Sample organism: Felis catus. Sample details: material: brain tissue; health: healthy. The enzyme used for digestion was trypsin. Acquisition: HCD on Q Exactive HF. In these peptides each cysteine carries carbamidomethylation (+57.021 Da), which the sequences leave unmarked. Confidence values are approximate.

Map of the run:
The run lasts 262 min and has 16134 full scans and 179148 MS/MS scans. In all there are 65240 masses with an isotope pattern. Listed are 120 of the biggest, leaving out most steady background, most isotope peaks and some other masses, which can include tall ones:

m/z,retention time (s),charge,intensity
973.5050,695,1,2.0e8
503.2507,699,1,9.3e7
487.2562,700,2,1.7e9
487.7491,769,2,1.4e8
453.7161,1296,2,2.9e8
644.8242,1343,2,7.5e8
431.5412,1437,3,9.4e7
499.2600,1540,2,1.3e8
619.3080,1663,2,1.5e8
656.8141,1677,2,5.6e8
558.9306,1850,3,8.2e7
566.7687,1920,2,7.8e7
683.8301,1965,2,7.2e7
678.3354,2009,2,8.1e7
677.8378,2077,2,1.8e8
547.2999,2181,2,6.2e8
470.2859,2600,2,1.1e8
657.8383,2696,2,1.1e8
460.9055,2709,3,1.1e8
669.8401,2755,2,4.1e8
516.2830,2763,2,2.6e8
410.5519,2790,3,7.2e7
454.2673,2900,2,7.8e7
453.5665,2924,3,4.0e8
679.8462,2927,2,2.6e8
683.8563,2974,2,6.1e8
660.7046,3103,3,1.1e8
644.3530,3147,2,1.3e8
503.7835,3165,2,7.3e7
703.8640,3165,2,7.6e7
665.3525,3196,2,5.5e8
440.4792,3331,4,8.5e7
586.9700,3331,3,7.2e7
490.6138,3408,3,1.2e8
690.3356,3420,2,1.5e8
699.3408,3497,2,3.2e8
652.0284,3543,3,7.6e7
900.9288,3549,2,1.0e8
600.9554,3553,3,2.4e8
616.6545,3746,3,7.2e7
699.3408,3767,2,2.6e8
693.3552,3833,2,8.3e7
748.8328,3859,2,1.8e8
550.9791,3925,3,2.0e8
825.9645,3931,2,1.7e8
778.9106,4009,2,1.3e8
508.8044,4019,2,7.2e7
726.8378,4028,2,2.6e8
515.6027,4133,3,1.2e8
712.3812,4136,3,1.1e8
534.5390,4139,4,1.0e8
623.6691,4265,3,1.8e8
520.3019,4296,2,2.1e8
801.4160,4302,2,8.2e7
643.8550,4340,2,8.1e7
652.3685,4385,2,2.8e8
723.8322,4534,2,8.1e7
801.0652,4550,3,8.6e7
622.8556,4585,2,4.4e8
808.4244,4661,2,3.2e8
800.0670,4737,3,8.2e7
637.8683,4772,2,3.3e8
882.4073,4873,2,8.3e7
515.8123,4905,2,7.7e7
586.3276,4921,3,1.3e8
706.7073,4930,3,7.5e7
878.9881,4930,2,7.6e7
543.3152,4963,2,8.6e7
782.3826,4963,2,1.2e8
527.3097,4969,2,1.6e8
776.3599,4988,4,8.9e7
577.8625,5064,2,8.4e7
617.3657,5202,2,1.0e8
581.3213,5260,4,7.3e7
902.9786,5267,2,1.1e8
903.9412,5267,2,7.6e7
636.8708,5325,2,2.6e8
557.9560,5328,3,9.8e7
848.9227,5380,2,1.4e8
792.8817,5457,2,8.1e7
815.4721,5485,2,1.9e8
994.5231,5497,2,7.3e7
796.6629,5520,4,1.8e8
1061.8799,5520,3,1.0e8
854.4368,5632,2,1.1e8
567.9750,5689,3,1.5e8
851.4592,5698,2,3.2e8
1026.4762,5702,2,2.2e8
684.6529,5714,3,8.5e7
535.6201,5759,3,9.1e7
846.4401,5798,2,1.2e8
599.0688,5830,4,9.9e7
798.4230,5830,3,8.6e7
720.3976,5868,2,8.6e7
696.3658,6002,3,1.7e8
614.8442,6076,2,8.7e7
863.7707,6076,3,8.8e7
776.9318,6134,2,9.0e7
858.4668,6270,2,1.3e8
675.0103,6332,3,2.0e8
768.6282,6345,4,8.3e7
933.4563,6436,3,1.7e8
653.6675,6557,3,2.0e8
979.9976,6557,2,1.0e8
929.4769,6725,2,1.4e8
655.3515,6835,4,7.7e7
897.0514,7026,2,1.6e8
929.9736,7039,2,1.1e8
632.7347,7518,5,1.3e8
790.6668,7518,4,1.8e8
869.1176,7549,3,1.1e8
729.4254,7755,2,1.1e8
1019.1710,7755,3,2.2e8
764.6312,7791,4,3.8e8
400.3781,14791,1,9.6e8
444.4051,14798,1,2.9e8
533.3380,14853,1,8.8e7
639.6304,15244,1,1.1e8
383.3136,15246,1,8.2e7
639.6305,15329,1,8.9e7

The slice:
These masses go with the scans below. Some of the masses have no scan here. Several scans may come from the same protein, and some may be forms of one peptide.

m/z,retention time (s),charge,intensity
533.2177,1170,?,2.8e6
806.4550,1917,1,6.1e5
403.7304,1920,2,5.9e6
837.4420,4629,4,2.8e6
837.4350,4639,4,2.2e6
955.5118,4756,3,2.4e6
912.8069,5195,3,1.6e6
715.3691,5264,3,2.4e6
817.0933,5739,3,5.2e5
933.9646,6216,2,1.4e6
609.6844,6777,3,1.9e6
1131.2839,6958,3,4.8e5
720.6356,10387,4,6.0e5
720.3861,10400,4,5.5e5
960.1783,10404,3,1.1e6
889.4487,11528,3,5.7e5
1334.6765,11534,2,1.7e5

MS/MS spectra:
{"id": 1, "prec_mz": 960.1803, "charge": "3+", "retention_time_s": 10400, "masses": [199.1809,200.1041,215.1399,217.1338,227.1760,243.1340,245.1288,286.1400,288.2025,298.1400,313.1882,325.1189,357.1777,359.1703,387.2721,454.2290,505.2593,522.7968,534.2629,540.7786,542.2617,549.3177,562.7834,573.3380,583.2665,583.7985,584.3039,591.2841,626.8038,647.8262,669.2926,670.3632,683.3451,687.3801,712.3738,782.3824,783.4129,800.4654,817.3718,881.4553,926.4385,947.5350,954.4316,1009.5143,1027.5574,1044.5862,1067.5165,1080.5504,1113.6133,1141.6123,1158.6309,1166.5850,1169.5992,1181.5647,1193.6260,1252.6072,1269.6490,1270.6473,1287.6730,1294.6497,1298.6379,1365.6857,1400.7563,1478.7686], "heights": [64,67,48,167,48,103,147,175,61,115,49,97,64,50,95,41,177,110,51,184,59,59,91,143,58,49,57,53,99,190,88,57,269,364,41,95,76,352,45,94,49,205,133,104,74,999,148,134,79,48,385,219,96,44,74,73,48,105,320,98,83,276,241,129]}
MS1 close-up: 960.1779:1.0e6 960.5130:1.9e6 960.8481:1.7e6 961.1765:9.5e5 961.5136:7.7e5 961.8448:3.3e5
Ranking: {"LGDPAEYAHLVQAIIENPFINGEVIR": 0.99}
Source protein: Ketoreductase domain-containing protein (HSD17B10, A0ABI7W894)
Fragment matches: 288.20 = y2, 387.27 = y3, 573.34 = y5, 687.38 = y6, 800.47 = y7, 947.54 = y8, 1044.59 = y9, 522.80 = y9++, 1158.63 = y10, 1287.67 = y11, 1400.76 = y12, 286.14 = b3, 454.23 = b5, 817.37 = b8, 954.43 = b9, 1067.52 = b10, 534.26 = b10++, 1166.59 = b11, 583.80 = b11++, 1294.65 = b12, 647.83 = b12++, 1365.69 = b13, 683.35 = b13++, 1478.77 = b14, 1027.56 = y9-NH3, 1141.61 = y10-NH3, 1270.65 = y11-NH3, 926.44 = a9, 199.18 = int II-CO, 200.10 = int QA, 215.14 = int IE-CO, 217.13 = int PF-CO, 227.18 = int II, 243.13 = int IE, 245.13 = int PF, 298.14 = int PAE, 313.19 = int QAI, 357.18 = int IEN, 359.17 = int NPF, 584.30 = b11++ isotope

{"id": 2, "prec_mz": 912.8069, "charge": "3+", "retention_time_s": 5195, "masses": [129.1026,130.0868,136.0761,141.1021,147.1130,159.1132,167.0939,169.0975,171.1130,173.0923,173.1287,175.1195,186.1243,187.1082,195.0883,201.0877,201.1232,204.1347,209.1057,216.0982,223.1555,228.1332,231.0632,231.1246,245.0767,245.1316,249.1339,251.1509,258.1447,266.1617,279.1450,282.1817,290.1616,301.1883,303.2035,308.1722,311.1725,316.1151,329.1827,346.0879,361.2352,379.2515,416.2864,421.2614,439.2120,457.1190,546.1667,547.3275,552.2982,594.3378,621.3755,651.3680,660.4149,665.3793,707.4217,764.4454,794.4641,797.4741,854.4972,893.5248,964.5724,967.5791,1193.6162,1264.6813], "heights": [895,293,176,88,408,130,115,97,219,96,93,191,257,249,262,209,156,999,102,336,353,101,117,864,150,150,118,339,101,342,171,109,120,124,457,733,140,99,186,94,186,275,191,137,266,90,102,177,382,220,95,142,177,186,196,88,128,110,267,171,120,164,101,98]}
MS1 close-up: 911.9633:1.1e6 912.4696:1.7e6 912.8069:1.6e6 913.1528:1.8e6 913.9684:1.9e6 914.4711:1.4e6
Ranking: {"KHISQISVAEDDDESLLGHVM[+15.9949]IVGK": 0.85, "KHISQISVAEDDDESLLGH[+15.9949]VMIVGK": 0.05}
The doubt is over which residue is modified.
Source protein: a variant or close relative of Histidine triad nucleotide binding protein 1 (HINT1, A0ABI7YBX7)
Fragment matches for the first candidate: 147.11 = y1, 204.13 = y2, 303.20 = y3, 416.29 = y4, 266.16 = b2, 594.34 = b5, 707.42 = b6, 893.52 = b8, 129.10 = y1-H2O, 130.09 = y1-NH3, 186.12 = y2-H2O, 187.11 = y2-NH3, 249.13 = b2-NH3, 361.24 = b3-H2O, 258.14 = int SVA, 308.17 = int LGH, 311.17 = int ISQ-H2O, 316.12 = int AED, 329.18 = int ISQ, 346.09 = int DDD

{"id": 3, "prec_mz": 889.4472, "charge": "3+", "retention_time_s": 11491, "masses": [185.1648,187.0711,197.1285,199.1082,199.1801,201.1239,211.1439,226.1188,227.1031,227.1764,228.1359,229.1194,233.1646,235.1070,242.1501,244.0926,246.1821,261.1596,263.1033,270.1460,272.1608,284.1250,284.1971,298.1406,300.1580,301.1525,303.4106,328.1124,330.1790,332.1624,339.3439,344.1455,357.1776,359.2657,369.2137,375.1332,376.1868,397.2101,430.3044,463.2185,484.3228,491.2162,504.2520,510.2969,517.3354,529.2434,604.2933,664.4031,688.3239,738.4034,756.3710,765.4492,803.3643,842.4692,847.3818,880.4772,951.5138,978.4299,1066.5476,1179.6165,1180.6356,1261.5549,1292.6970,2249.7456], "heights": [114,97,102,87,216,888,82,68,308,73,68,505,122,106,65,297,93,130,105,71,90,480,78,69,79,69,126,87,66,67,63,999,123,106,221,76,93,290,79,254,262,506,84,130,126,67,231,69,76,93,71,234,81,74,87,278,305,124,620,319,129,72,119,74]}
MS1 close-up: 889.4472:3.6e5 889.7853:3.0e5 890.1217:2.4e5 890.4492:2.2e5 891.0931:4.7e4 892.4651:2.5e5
Ranking: {"DLDFIQDMPEGLLLDADTFSALVK": 0.99}
Source protein: PIPK domain-containing protein (PIP5K1C, A0ABI8AS82)
Fragment matches: 246.18 = y2, 359.27 = y3, 430.30 = y4, 517.34 = y5, 664.40 = y6, 765.45 = y7, 880.48 = y8, 951.51 = y9, 1066.55 = y10, 1179.62 = y11, 1292.70 = y12, 229.12 = b2, 344.15 = b3, 491.22 = b4, 604.29 = b5, 847.38 = b7, 978.43 = b8, 1261.55 = b11, 201.12 = a2, 463.22 = a4, 187.07 = int EG, 199.11 = int PE-CO, 199.18 = int LL-CO, 227.10 = int PE, 227.18 = int LL, 233.16 = int FI-CO, 235.11 = int FS, 242.15 = int IQ, 244.09 = int QD, 261.16 = int FI, 263.10 = int DF, 272.16 = int SAL, 284.13 = int PEG, 284.20 = int GLL, 300.16 = int EGL, 357.18 = int IQD, 375.13 = int QDM, 376.19 = int LDF, 397.21 = int PEGL

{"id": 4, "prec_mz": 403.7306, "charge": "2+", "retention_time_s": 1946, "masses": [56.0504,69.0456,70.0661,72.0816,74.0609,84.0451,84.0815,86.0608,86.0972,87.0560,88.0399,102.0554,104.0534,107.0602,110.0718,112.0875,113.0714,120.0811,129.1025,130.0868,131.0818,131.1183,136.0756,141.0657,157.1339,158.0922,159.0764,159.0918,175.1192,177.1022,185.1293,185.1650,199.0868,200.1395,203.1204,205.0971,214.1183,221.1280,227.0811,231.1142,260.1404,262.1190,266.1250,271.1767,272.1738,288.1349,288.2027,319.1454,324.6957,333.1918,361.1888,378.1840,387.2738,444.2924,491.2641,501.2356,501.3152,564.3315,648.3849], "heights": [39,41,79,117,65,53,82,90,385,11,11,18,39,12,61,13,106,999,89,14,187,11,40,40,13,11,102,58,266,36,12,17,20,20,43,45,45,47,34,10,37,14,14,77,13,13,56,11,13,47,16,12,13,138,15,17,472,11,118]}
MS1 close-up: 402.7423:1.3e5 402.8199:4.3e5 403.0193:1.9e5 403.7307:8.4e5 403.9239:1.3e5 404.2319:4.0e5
Ranking: {"GTFNVIR": 0.98}
Source protein: Ketoreductase domain-containing protein (HSD17B10, A0ABI7W894)
Fragment matches: 175.12 = y1, 288.20 = y2, 387.27 = y3, 501.32 = y4, 648.38 = y5, 324.70 = y5++, 159.08 = b2, 158.09 = y1-NH3, 271.18 = y2-NH3, 141.07 = b2-H2O, 288.13 = b3-H2O, 131.08 = a2, 214.12 = int NV, 262.12 = int FN, 361.19 = int FNV, 72.08 = immonium V, 74.06 = immonium T, 86.10 = immonium L/I, 87.06 = immonium N, 112.09 = immonium R-NH3, 120.08 = immonium F

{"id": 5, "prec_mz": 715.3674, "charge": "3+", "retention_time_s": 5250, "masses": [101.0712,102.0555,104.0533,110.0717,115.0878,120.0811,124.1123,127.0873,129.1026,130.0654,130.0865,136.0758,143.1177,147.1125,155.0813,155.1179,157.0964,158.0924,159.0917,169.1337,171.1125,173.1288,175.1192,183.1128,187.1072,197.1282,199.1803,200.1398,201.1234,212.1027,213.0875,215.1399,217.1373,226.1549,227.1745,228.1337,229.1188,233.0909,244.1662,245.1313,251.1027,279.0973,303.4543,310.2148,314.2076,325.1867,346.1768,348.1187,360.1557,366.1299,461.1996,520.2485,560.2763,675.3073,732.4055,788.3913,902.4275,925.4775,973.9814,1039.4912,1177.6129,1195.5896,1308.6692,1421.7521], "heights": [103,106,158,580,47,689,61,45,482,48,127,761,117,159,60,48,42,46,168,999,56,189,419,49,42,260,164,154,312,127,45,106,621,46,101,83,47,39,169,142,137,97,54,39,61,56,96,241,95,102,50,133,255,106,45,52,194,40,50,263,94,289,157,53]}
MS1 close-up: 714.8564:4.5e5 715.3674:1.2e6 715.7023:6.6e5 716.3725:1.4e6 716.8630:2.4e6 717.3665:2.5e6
Ranking: {"IMDYSLLLGVHNIDQQER": 0.99}
Source protein: PIPK domain-containing protein (PIP5K1C, A0ABI8AS82)
Fragment matches: 175.12 = y1, 560.28 = y4, 675.31 = y5, 788.39 = y6, 902.43 = y7, 1039.49 = y8, 520.25 = y8++, 1195.59 = y10, 1308.67 = y11, 1421.75 = y12, 245.13 = b2, 360.16 = b3, 158.09 = y1-NH3, 217.14 = a2, 129.10 = int GV-CO, 143.12 = int LG-CO, 157.10 = int GV, 171.11 = int LG, 173.13 = int SL-CO, 183.11 = int SL-H2O, 199.18 = int LL-CO, 200.14 = int NI-CO, 201.12 = int SL, 227.17 = int LL, 228.13 = int NI, 229.12 = int ID, 233.09 = int YS-H2O, 251.10 = int YS, 279.10 = int DY, 314.21 = int SLL, 348.12 = int DYS-H2O, 366.13 = int DYS, 101.07 = immonium Q, 102.06 = immonium E, 104.05 = immonium M, 110.07 = immonium H, 136.08 = immonium Y

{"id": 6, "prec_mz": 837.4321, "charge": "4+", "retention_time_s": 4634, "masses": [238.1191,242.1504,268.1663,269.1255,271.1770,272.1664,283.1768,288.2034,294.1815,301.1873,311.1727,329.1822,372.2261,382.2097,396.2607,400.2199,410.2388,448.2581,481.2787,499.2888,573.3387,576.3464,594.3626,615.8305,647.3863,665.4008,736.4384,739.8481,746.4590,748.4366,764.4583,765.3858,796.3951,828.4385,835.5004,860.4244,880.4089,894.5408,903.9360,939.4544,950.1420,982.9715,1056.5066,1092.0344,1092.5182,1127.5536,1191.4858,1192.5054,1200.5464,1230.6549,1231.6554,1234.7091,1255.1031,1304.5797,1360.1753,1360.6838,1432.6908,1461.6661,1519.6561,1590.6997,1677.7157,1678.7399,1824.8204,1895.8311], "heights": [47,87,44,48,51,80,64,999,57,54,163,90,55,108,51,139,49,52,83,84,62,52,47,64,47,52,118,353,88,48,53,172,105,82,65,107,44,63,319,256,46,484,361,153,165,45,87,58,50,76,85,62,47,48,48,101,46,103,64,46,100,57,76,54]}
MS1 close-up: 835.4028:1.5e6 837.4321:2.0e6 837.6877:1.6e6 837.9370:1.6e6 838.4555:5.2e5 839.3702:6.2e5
Ranking: {"GASLAVKPLGPTAAFSASQIPSEREDAQYDLR isolated at M+1": 0.99}
Source protein: PIPK domain-containing protein (PIP5K1C, A0ABI8AS82)
Fragment matches: 288.20 = y2, 765.39 = y6, 880.41 = y7, 739.85 = y12++, 796.40 = y13++, 860.42 = y14++, 903.94 = y15++, 939.45 = y16++, 982.97 = y17++, 1056.51 = y18++, 1092.03 = y19++, 1127.55 = y20++, 1255.10 = y23++, 1360.18 = y25++, 329.18 = b4, 400.22 = b5, 499.29 = b6, 894.54 = b10, 1234.71 = b14, 271.18 = y2-NH3, 1461.67 = y12-NH3, 311.17 = b4-H2O, 382.21 = b5-H2O, 481.28 = b6-H2O, 573.34 = b13-H2O++, 301.19 = a4, 372.23 = a5, 242.15 = int QI, 268.17 = int PLG, 396.26 = int AVKP, 1360.68 = y25++ isotope

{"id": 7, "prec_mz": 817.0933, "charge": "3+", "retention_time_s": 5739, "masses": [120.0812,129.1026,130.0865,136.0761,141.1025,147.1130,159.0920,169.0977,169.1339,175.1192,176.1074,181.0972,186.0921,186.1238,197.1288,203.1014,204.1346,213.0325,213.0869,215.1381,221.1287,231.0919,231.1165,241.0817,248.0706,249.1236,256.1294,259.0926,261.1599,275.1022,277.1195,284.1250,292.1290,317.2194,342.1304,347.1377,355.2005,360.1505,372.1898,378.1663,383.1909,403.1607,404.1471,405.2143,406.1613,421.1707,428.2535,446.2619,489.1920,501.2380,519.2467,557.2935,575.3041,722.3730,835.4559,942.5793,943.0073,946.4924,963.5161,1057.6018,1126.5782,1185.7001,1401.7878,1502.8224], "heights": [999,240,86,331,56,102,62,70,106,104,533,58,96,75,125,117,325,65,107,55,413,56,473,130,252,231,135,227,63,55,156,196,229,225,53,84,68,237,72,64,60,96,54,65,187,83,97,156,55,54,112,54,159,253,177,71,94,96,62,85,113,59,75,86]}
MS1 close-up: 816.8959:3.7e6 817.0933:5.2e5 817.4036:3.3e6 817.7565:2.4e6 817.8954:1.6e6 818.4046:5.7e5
Ranking: {"SCVFAPADVTSEKDVQAALTLAR": 0.90}
Source protein: Ketoreductase domain-containing protein (HSD17B10, A0ABI7W894)
Fragment matches: 175.12 = y1, 942.58 = y9, 1057.60 = y10, 1185.70 = y11, 1502.82 = y14, 943.01 = y18++, 248.07 = b2, 347.14 = b3, 284.13 = int PAD, 383.19 = int PADV, 120.08 = immonium F
Likely co-fragmented peptide: FTEEYQLFEELGK (2+), giving 147.11 = y1, 204.13 = y2, 249.12 = b2, 317.22 = y3, 378.17 = b3, 446.26 = y4, 575.30 = y5, 722.37 = y6, 835.46 = y7, 963.52 = y8, 1126.58 = y9

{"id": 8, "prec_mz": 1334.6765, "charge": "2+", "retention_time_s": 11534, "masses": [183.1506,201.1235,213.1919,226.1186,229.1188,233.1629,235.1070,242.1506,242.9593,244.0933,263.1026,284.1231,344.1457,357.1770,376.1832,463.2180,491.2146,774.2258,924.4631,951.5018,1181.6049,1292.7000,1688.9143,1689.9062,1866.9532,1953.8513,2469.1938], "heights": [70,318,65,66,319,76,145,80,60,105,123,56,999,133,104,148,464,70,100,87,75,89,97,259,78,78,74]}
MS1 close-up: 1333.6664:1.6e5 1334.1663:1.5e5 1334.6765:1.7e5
Ranking: {"DLDFIQDMPEGLLLDADTFSALVK isolated at M+2": 0.85}
Source protein: PIPK domain-containing protein (PIP5K1C, A0ABI8AS82)
Fragment matches: 1292.70 = y12, 1688.91 = y16, 229.12 = b2, 344.15 = b3, 491.21 = b4, 201.12 = a2, 463.22 = a4, 235.11 = int FS, 242.15 = int IQ, 244.09 = int QD, 263.10 = int DF, 284.12 = int PEG, 357.18 = int IQD, 1689.91 = y16 isotope

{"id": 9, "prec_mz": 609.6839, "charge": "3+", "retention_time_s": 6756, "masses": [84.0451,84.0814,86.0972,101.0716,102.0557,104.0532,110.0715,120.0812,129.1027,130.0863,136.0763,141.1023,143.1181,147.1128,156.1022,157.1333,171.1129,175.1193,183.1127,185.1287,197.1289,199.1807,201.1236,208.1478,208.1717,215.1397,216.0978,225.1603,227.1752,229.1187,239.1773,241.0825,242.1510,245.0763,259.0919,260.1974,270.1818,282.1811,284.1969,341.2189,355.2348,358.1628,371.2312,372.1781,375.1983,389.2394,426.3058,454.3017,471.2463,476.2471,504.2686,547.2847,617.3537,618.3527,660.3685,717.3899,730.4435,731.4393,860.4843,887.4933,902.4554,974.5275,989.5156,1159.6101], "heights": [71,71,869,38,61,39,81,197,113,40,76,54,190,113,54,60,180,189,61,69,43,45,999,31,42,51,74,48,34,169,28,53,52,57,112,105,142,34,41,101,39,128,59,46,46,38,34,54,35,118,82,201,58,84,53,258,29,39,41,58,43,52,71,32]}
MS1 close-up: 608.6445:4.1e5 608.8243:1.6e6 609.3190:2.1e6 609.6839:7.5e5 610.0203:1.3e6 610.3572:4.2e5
Ranking: {"GLVALITGGASGLGLATAER": 0.99}
Source protein: Ketoreductase domain-containing protein (HSD17B10, A0ABI7W894)
Fragment matches: 175.12 = y1, 375.20 = y3, 476.25 = y4, 547.28 = y5, 660.37 = y6, 717.39 = y7, 887.49 = y9, 974.53 = y10, 1159.61 = y13, 171.11 = b2, 270.18 = b3, 341.22 = b4, 454.30 = b5, 143.12 = a2, 426.31 = a5, 216.10 = int TGG, 242.15 = int GLA, 284.20 = int LVA, 355.23 = int LGLA, 84.05 = immonium E-H2O, 86.10 = immonium L/I, 102.06 = immonium E
Likely co-fragmented peptide: DIEEIIDELK (2+), giving 147.11 = y1, 229.12 = b2, 260.20 = y2, 358.16 = b3, 389.24 = y3, 504.27 = y4, 617.35 = y5

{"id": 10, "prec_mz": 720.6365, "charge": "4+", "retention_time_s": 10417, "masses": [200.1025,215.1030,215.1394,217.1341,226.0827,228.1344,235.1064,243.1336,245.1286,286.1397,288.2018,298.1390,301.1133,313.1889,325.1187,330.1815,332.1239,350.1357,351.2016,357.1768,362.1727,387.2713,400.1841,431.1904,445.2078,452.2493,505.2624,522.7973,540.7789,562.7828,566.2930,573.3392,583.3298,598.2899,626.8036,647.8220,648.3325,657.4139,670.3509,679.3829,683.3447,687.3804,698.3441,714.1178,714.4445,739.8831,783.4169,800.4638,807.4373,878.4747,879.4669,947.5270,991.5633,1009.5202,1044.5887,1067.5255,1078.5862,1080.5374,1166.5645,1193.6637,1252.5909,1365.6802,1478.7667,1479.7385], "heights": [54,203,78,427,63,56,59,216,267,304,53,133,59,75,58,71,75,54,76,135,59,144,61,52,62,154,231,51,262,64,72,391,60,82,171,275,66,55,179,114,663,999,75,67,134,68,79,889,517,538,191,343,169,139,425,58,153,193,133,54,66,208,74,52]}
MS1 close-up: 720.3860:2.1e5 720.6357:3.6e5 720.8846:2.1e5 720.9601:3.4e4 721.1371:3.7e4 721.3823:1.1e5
Ranking: {"LGDPAEYAHLVQAIIENPFINGEVIR isolated at M+1": 0.90, "LGDPAEYAHLVQAIIEN[+0.9840]PFINGEVIR": 0.10}
A deamidated peptide is hard to tell from a heavier isotope of the unmodified one.
Source protein: Ketoreductase domain-containing protein (HSD17B10, A0ABI7W894)
Fragment matches for the first candidate: 288.20 = y2, 387.27 = y3, 573.34 = y5, 687.38 = y6, 800.46 = y7, 947.53 = y8, 1044.59 = y9, 522.80 = y9++, 286.14 = b3, 1067.53 = b10, 1166.56 = b11, 647.82 = b12++, 1365.68 = b13, 683.34 = b13++, 1478.77 = b14, 739.88 = b14++, 670.35 = y6-NH3, 200.10 = int QA, 215.14 = int IE-CO, 217.13 = int PF-CO, 228.13 = int VQ, 235.11 = int YA, 243.13 = int IE, 245.13 = int PF, 298.14 = int PAE, 301.11 = int NGE, 313.19 = int QAI, 357.18 = int IEN, 400.18 = int NGEV

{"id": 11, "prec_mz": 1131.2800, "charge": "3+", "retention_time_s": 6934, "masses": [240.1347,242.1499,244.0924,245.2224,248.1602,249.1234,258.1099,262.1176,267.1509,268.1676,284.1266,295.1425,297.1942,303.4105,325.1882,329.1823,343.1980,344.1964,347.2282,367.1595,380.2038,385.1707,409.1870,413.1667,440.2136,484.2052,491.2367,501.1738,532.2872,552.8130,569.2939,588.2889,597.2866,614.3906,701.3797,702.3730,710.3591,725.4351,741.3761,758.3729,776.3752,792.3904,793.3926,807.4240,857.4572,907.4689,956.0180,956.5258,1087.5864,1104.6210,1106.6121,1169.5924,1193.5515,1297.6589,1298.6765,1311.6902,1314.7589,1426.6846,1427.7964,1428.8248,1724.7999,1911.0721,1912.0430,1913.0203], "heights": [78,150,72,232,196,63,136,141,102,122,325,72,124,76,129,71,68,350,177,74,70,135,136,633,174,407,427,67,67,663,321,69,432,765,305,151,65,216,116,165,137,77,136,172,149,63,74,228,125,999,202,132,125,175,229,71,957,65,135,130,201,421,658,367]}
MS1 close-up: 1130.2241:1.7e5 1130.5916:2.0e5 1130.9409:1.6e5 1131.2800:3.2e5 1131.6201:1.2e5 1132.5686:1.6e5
Ranking: {"LTFFNSTLNTAGLVPEGEALPIPGAHQPGIVTK isolated at M+2": 0.50, "LTFFNSTLN[+0.9840]TAGLVPEGEALPIPGAHQPGIVTK isolated at M+1": 0.10}
A deamidated peptide is hard to tell from a heavier isotope of the unmodified one.
Source protein: 10-formyltetrahydrofolate dehydrogenase (ALDH1L1, A0ABI7XFW3), if the peptide is right
Fragment matches for the first candidate: 248.16 = y2, 347.23 = y3, 614.39 = y6, 1104.62 = y11, 552.81 = y11++, 1314.76 = y13, 956.02 = y19++, 710.36 = b6, 1087.59 = y11-NH3, 344.20 = b3-H2O, 793.39 = b7-H2O, 907.47 = b8-NH3, 242.15 = int AGL, 258.11 = int GEA, 268.17 = int IPG, 284.13 = int PEG, 329.18 = int TLN, 343.20 = int TAGL, 409.19 = int FFN, 413.17 = int PEGE, 484.21 = int PEGEA, 491.24 = int PGAHQ, 588.29 = int PGAHQP, 597.29 = int PEGEAL, 956.53 = y19++ isotope

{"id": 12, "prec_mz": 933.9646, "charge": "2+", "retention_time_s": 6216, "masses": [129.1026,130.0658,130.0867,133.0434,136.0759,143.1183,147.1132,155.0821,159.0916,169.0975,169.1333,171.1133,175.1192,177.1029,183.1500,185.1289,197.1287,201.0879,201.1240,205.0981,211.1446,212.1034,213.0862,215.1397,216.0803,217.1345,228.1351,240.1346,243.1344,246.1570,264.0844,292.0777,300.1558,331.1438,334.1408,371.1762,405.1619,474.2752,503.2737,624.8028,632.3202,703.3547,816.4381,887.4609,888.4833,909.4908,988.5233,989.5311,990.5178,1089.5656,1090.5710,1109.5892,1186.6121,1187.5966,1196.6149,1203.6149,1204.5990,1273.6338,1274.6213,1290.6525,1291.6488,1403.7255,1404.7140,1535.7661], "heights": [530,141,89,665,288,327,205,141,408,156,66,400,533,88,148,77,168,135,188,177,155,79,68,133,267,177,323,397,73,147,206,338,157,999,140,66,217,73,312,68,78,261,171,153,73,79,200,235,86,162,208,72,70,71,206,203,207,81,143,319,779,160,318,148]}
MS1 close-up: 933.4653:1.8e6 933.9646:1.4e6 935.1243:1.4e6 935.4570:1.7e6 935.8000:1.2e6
Ranking: {"INWEQSAEAIHNWIR": 0.90}
Source protein: 10-formyltetrahydrofolate dehydrogenase (ALDH1L1, A0ABI7XFW3)
Fragment matches: 175.12 = y1, 474.28 = y3, 909.49 = y7, 1109.59 = y9, 1196.61 = y10, 228.14 = b2, 159.09 = immonium W

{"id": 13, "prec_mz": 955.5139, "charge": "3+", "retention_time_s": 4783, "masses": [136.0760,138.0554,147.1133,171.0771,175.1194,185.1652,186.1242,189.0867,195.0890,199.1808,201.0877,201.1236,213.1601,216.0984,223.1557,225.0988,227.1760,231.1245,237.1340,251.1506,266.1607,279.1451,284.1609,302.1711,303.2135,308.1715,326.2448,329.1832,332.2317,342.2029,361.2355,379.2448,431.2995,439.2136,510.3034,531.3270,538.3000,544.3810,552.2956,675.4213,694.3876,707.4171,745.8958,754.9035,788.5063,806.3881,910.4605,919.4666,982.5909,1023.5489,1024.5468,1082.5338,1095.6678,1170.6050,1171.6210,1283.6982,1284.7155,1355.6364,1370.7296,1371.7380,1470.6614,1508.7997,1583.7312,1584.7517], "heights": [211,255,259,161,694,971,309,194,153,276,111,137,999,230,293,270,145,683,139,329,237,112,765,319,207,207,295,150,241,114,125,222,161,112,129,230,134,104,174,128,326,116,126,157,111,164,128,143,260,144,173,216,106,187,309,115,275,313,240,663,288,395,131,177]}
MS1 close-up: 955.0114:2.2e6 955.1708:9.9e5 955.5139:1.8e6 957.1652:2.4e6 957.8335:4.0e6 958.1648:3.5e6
Against scan 2, this peptide measures about 128.12 Da heavier. Shared peaks include scan 2's b2, b6 and y1.
Ranking: {"KHISQISVAEDDDESLLGHVM[+15.9949]IVGKK": 0.85}
Source protein: a variant or close relative of Histidine triad nucleotide binding protein 1 (HINT1, A0ABI7YBX7)
Fragment matches: 147.11 = y1, 332.23 = y3, 431.30 = y4, 544.38 = y5, 266.16 = b2, 379.24 = b3, 707.42 = b6, 361.24 = b3-H2O, 538.30 = b10-H2O++
Likely co-fragmented peptide: STLVHSLFLTDLYKDR (2+), giving 175.12 = y1, 189.09 = b2, 302.17 = b3, 694.39 = y5, 910.46 = y7, 1023.55 = y8, 1283.70 = y10, 1370.73 = y11

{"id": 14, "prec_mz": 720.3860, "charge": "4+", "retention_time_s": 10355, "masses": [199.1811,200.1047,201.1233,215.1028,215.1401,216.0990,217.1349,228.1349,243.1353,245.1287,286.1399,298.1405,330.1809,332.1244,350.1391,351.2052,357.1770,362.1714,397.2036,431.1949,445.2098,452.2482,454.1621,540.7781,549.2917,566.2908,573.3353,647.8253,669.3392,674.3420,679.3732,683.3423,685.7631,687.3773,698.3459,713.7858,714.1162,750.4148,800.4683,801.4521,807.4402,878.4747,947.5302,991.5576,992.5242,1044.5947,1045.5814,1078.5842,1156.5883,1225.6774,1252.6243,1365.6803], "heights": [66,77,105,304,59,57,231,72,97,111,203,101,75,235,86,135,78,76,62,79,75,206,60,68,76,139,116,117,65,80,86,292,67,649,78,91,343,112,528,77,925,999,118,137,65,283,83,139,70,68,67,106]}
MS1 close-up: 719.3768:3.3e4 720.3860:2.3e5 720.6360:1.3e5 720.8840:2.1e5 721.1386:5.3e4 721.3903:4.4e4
Same neutral mass as scan 1, in a different charge state. Shared peaks include scan 1's b3, b12++, b13, b13++, y5, y6, y7 and y8.
Ranking: {"LGDPAEYAHLVQAIIENPFINGEVIR": 0.90}
Source protein: Ketoreductase domain-containing protein (HSD17B10, A0ABI7W894)
Fragment matches: 573.34 = y5, 687.38 = y6, 800.47 = y7, 947.53 = y8, 286.14 = b3, 647.83 = b12++, 1365.68 = b13, 683.34 = b13++, 674.34 = b13-H2O++, 298.14 = int PAE, 357.18 = int IEN

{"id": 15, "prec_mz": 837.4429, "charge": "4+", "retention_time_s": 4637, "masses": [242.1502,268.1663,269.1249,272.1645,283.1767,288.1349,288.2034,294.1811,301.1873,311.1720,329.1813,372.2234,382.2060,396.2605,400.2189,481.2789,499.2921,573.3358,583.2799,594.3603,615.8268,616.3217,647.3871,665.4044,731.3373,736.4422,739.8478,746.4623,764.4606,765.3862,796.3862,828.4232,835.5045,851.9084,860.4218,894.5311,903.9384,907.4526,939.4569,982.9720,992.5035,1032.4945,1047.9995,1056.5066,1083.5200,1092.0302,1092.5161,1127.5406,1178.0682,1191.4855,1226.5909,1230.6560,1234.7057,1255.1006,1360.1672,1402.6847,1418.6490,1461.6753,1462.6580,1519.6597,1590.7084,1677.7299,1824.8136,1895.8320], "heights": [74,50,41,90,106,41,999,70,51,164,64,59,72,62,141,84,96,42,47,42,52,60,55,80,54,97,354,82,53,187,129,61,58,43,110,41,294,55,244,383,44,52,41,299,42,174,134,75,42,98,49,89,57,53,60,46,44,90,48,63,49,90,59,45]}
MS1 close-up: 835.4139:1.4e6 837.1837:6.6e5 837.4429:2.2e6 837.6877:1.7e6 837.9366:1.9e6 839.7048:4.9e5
Ranking: {"GASLAVKPLGPTAAFSASQIPSEREDAQYDLR isolated at M+1": 0.99}
Source protein: PIPK domain-containing protein (PIP5K1C, A0ABI8AS82)
Fragment matches: 288.20 = y2, 765.39 = y6, 583.28 = y9++, 739.85 = y12++, 796.39 = y13++, 860.42 = y14++, 903.94 = y15++, 939.46 = y16++, 982.97 = y17++, 1056.51 = y18++, 1092.03 = y19++, 1127.54 = y20++, 1178.07 = y21++, 1226.59 = y22++, 1255.10 = y23++, 1360.17 = y25++, 329.18 = b4, 400.22 = b5, 499.29 = b6, 894.53 = b10, 1234.71 = b14, 1461.68 = y12-NH3, 731.34 = y12-NH3++, 851.91 = y14-NH3++, 1048.00 = y18-NH3++, 1083.52 = y19-NH3++, 311.17 = b4-H2O, 382.21 = b5-H2O, 481.28 = b6-H2O, 573.34 = b13-H2O++, 301.19 = a4, 372.22 = a5, 242.15 = int QI, 268.17 = int PLG, 396.26 = int AVKP

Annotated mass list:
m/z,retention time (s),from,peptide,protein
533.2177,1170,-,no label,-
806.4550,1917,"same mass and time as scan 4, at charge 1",GTFNVIR,HSD17B10
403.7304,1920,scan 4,GTFNVIR,HSD17B10
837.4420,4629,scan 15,GASLAVKPLGPTAAFSASQIPSEREDAQYDLR isolated at M+1,PIP5K1C
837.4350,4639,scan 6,GASLAVKPLGPTAAFSASQIPSEREDAQYDLR isolated at M+1,PIP5K1C
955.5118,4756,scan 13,KHISQISVAEDDDESLLGHVM[+15.9949]IVGKK,a variant or close relative of HINT1
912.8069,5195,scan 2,KHISQISVAEDDDESLLGHVM[+15.9949]IVGK (site uncertain),a variant or close relative of HINT1
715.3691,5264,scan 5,IMDYSLLLGVHNIDQQER,PIP5K1C
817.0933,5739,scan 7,SCVFAPADVTSEKDVQAALTLAR,HSD17B10
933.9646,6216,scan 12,INWEQSAEAIHNWIR,ALDH1L1
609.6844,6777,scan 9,GLVALITGGASGLGLATAER,HSD17B10
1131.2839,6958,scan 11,LTFFNSTLNTAGLVPEGEALPIPGAHQPGIVTK isolated at M+2 (only a guess),"ALDH1L1, if the peptide is right"
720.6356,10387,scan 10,LGDPAEYAHLVQAIIENPFINGEVIR isolated at M+1,HSD17B10
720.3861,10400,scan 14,LGDPAEYAHLVQAIIENPFINGEVIR,HSD17B10
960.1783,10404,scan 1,LGDPAEYAHLVQAIIENPFINGEVIR,HSD17B10
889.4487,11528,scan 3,DLDFIQDMPEGLLLDADTFSALVK,PIP5K1C
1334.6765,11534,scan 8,DLDFIQDMPEGLLLDADTFSALVK isolated at M+2,PIP5K1C

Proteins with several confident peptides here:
- Scans 1, 4, 7, 9, 10 and 14: 4 peptides of Ketoreductase domain-containing protein (HSD17B10, A0ABI7W894). These scans cover residues 10-29, 57-79, 124-130 and 227-252 of its 261 residues.
- Scans 2 and 13: 2 peptides of Histidine triad nucleotide binding protein 1 (HINT1, A0ABI7YBX7) or of its close relatives.
- Scans 3, 5, 6, 8 and 15: 3 peptides of PIPK domain-containing protein (PIP5K1C, A0ABI8AS82). These scans cover residues 277-300, 314-331 and 460-491 of its 689 residues.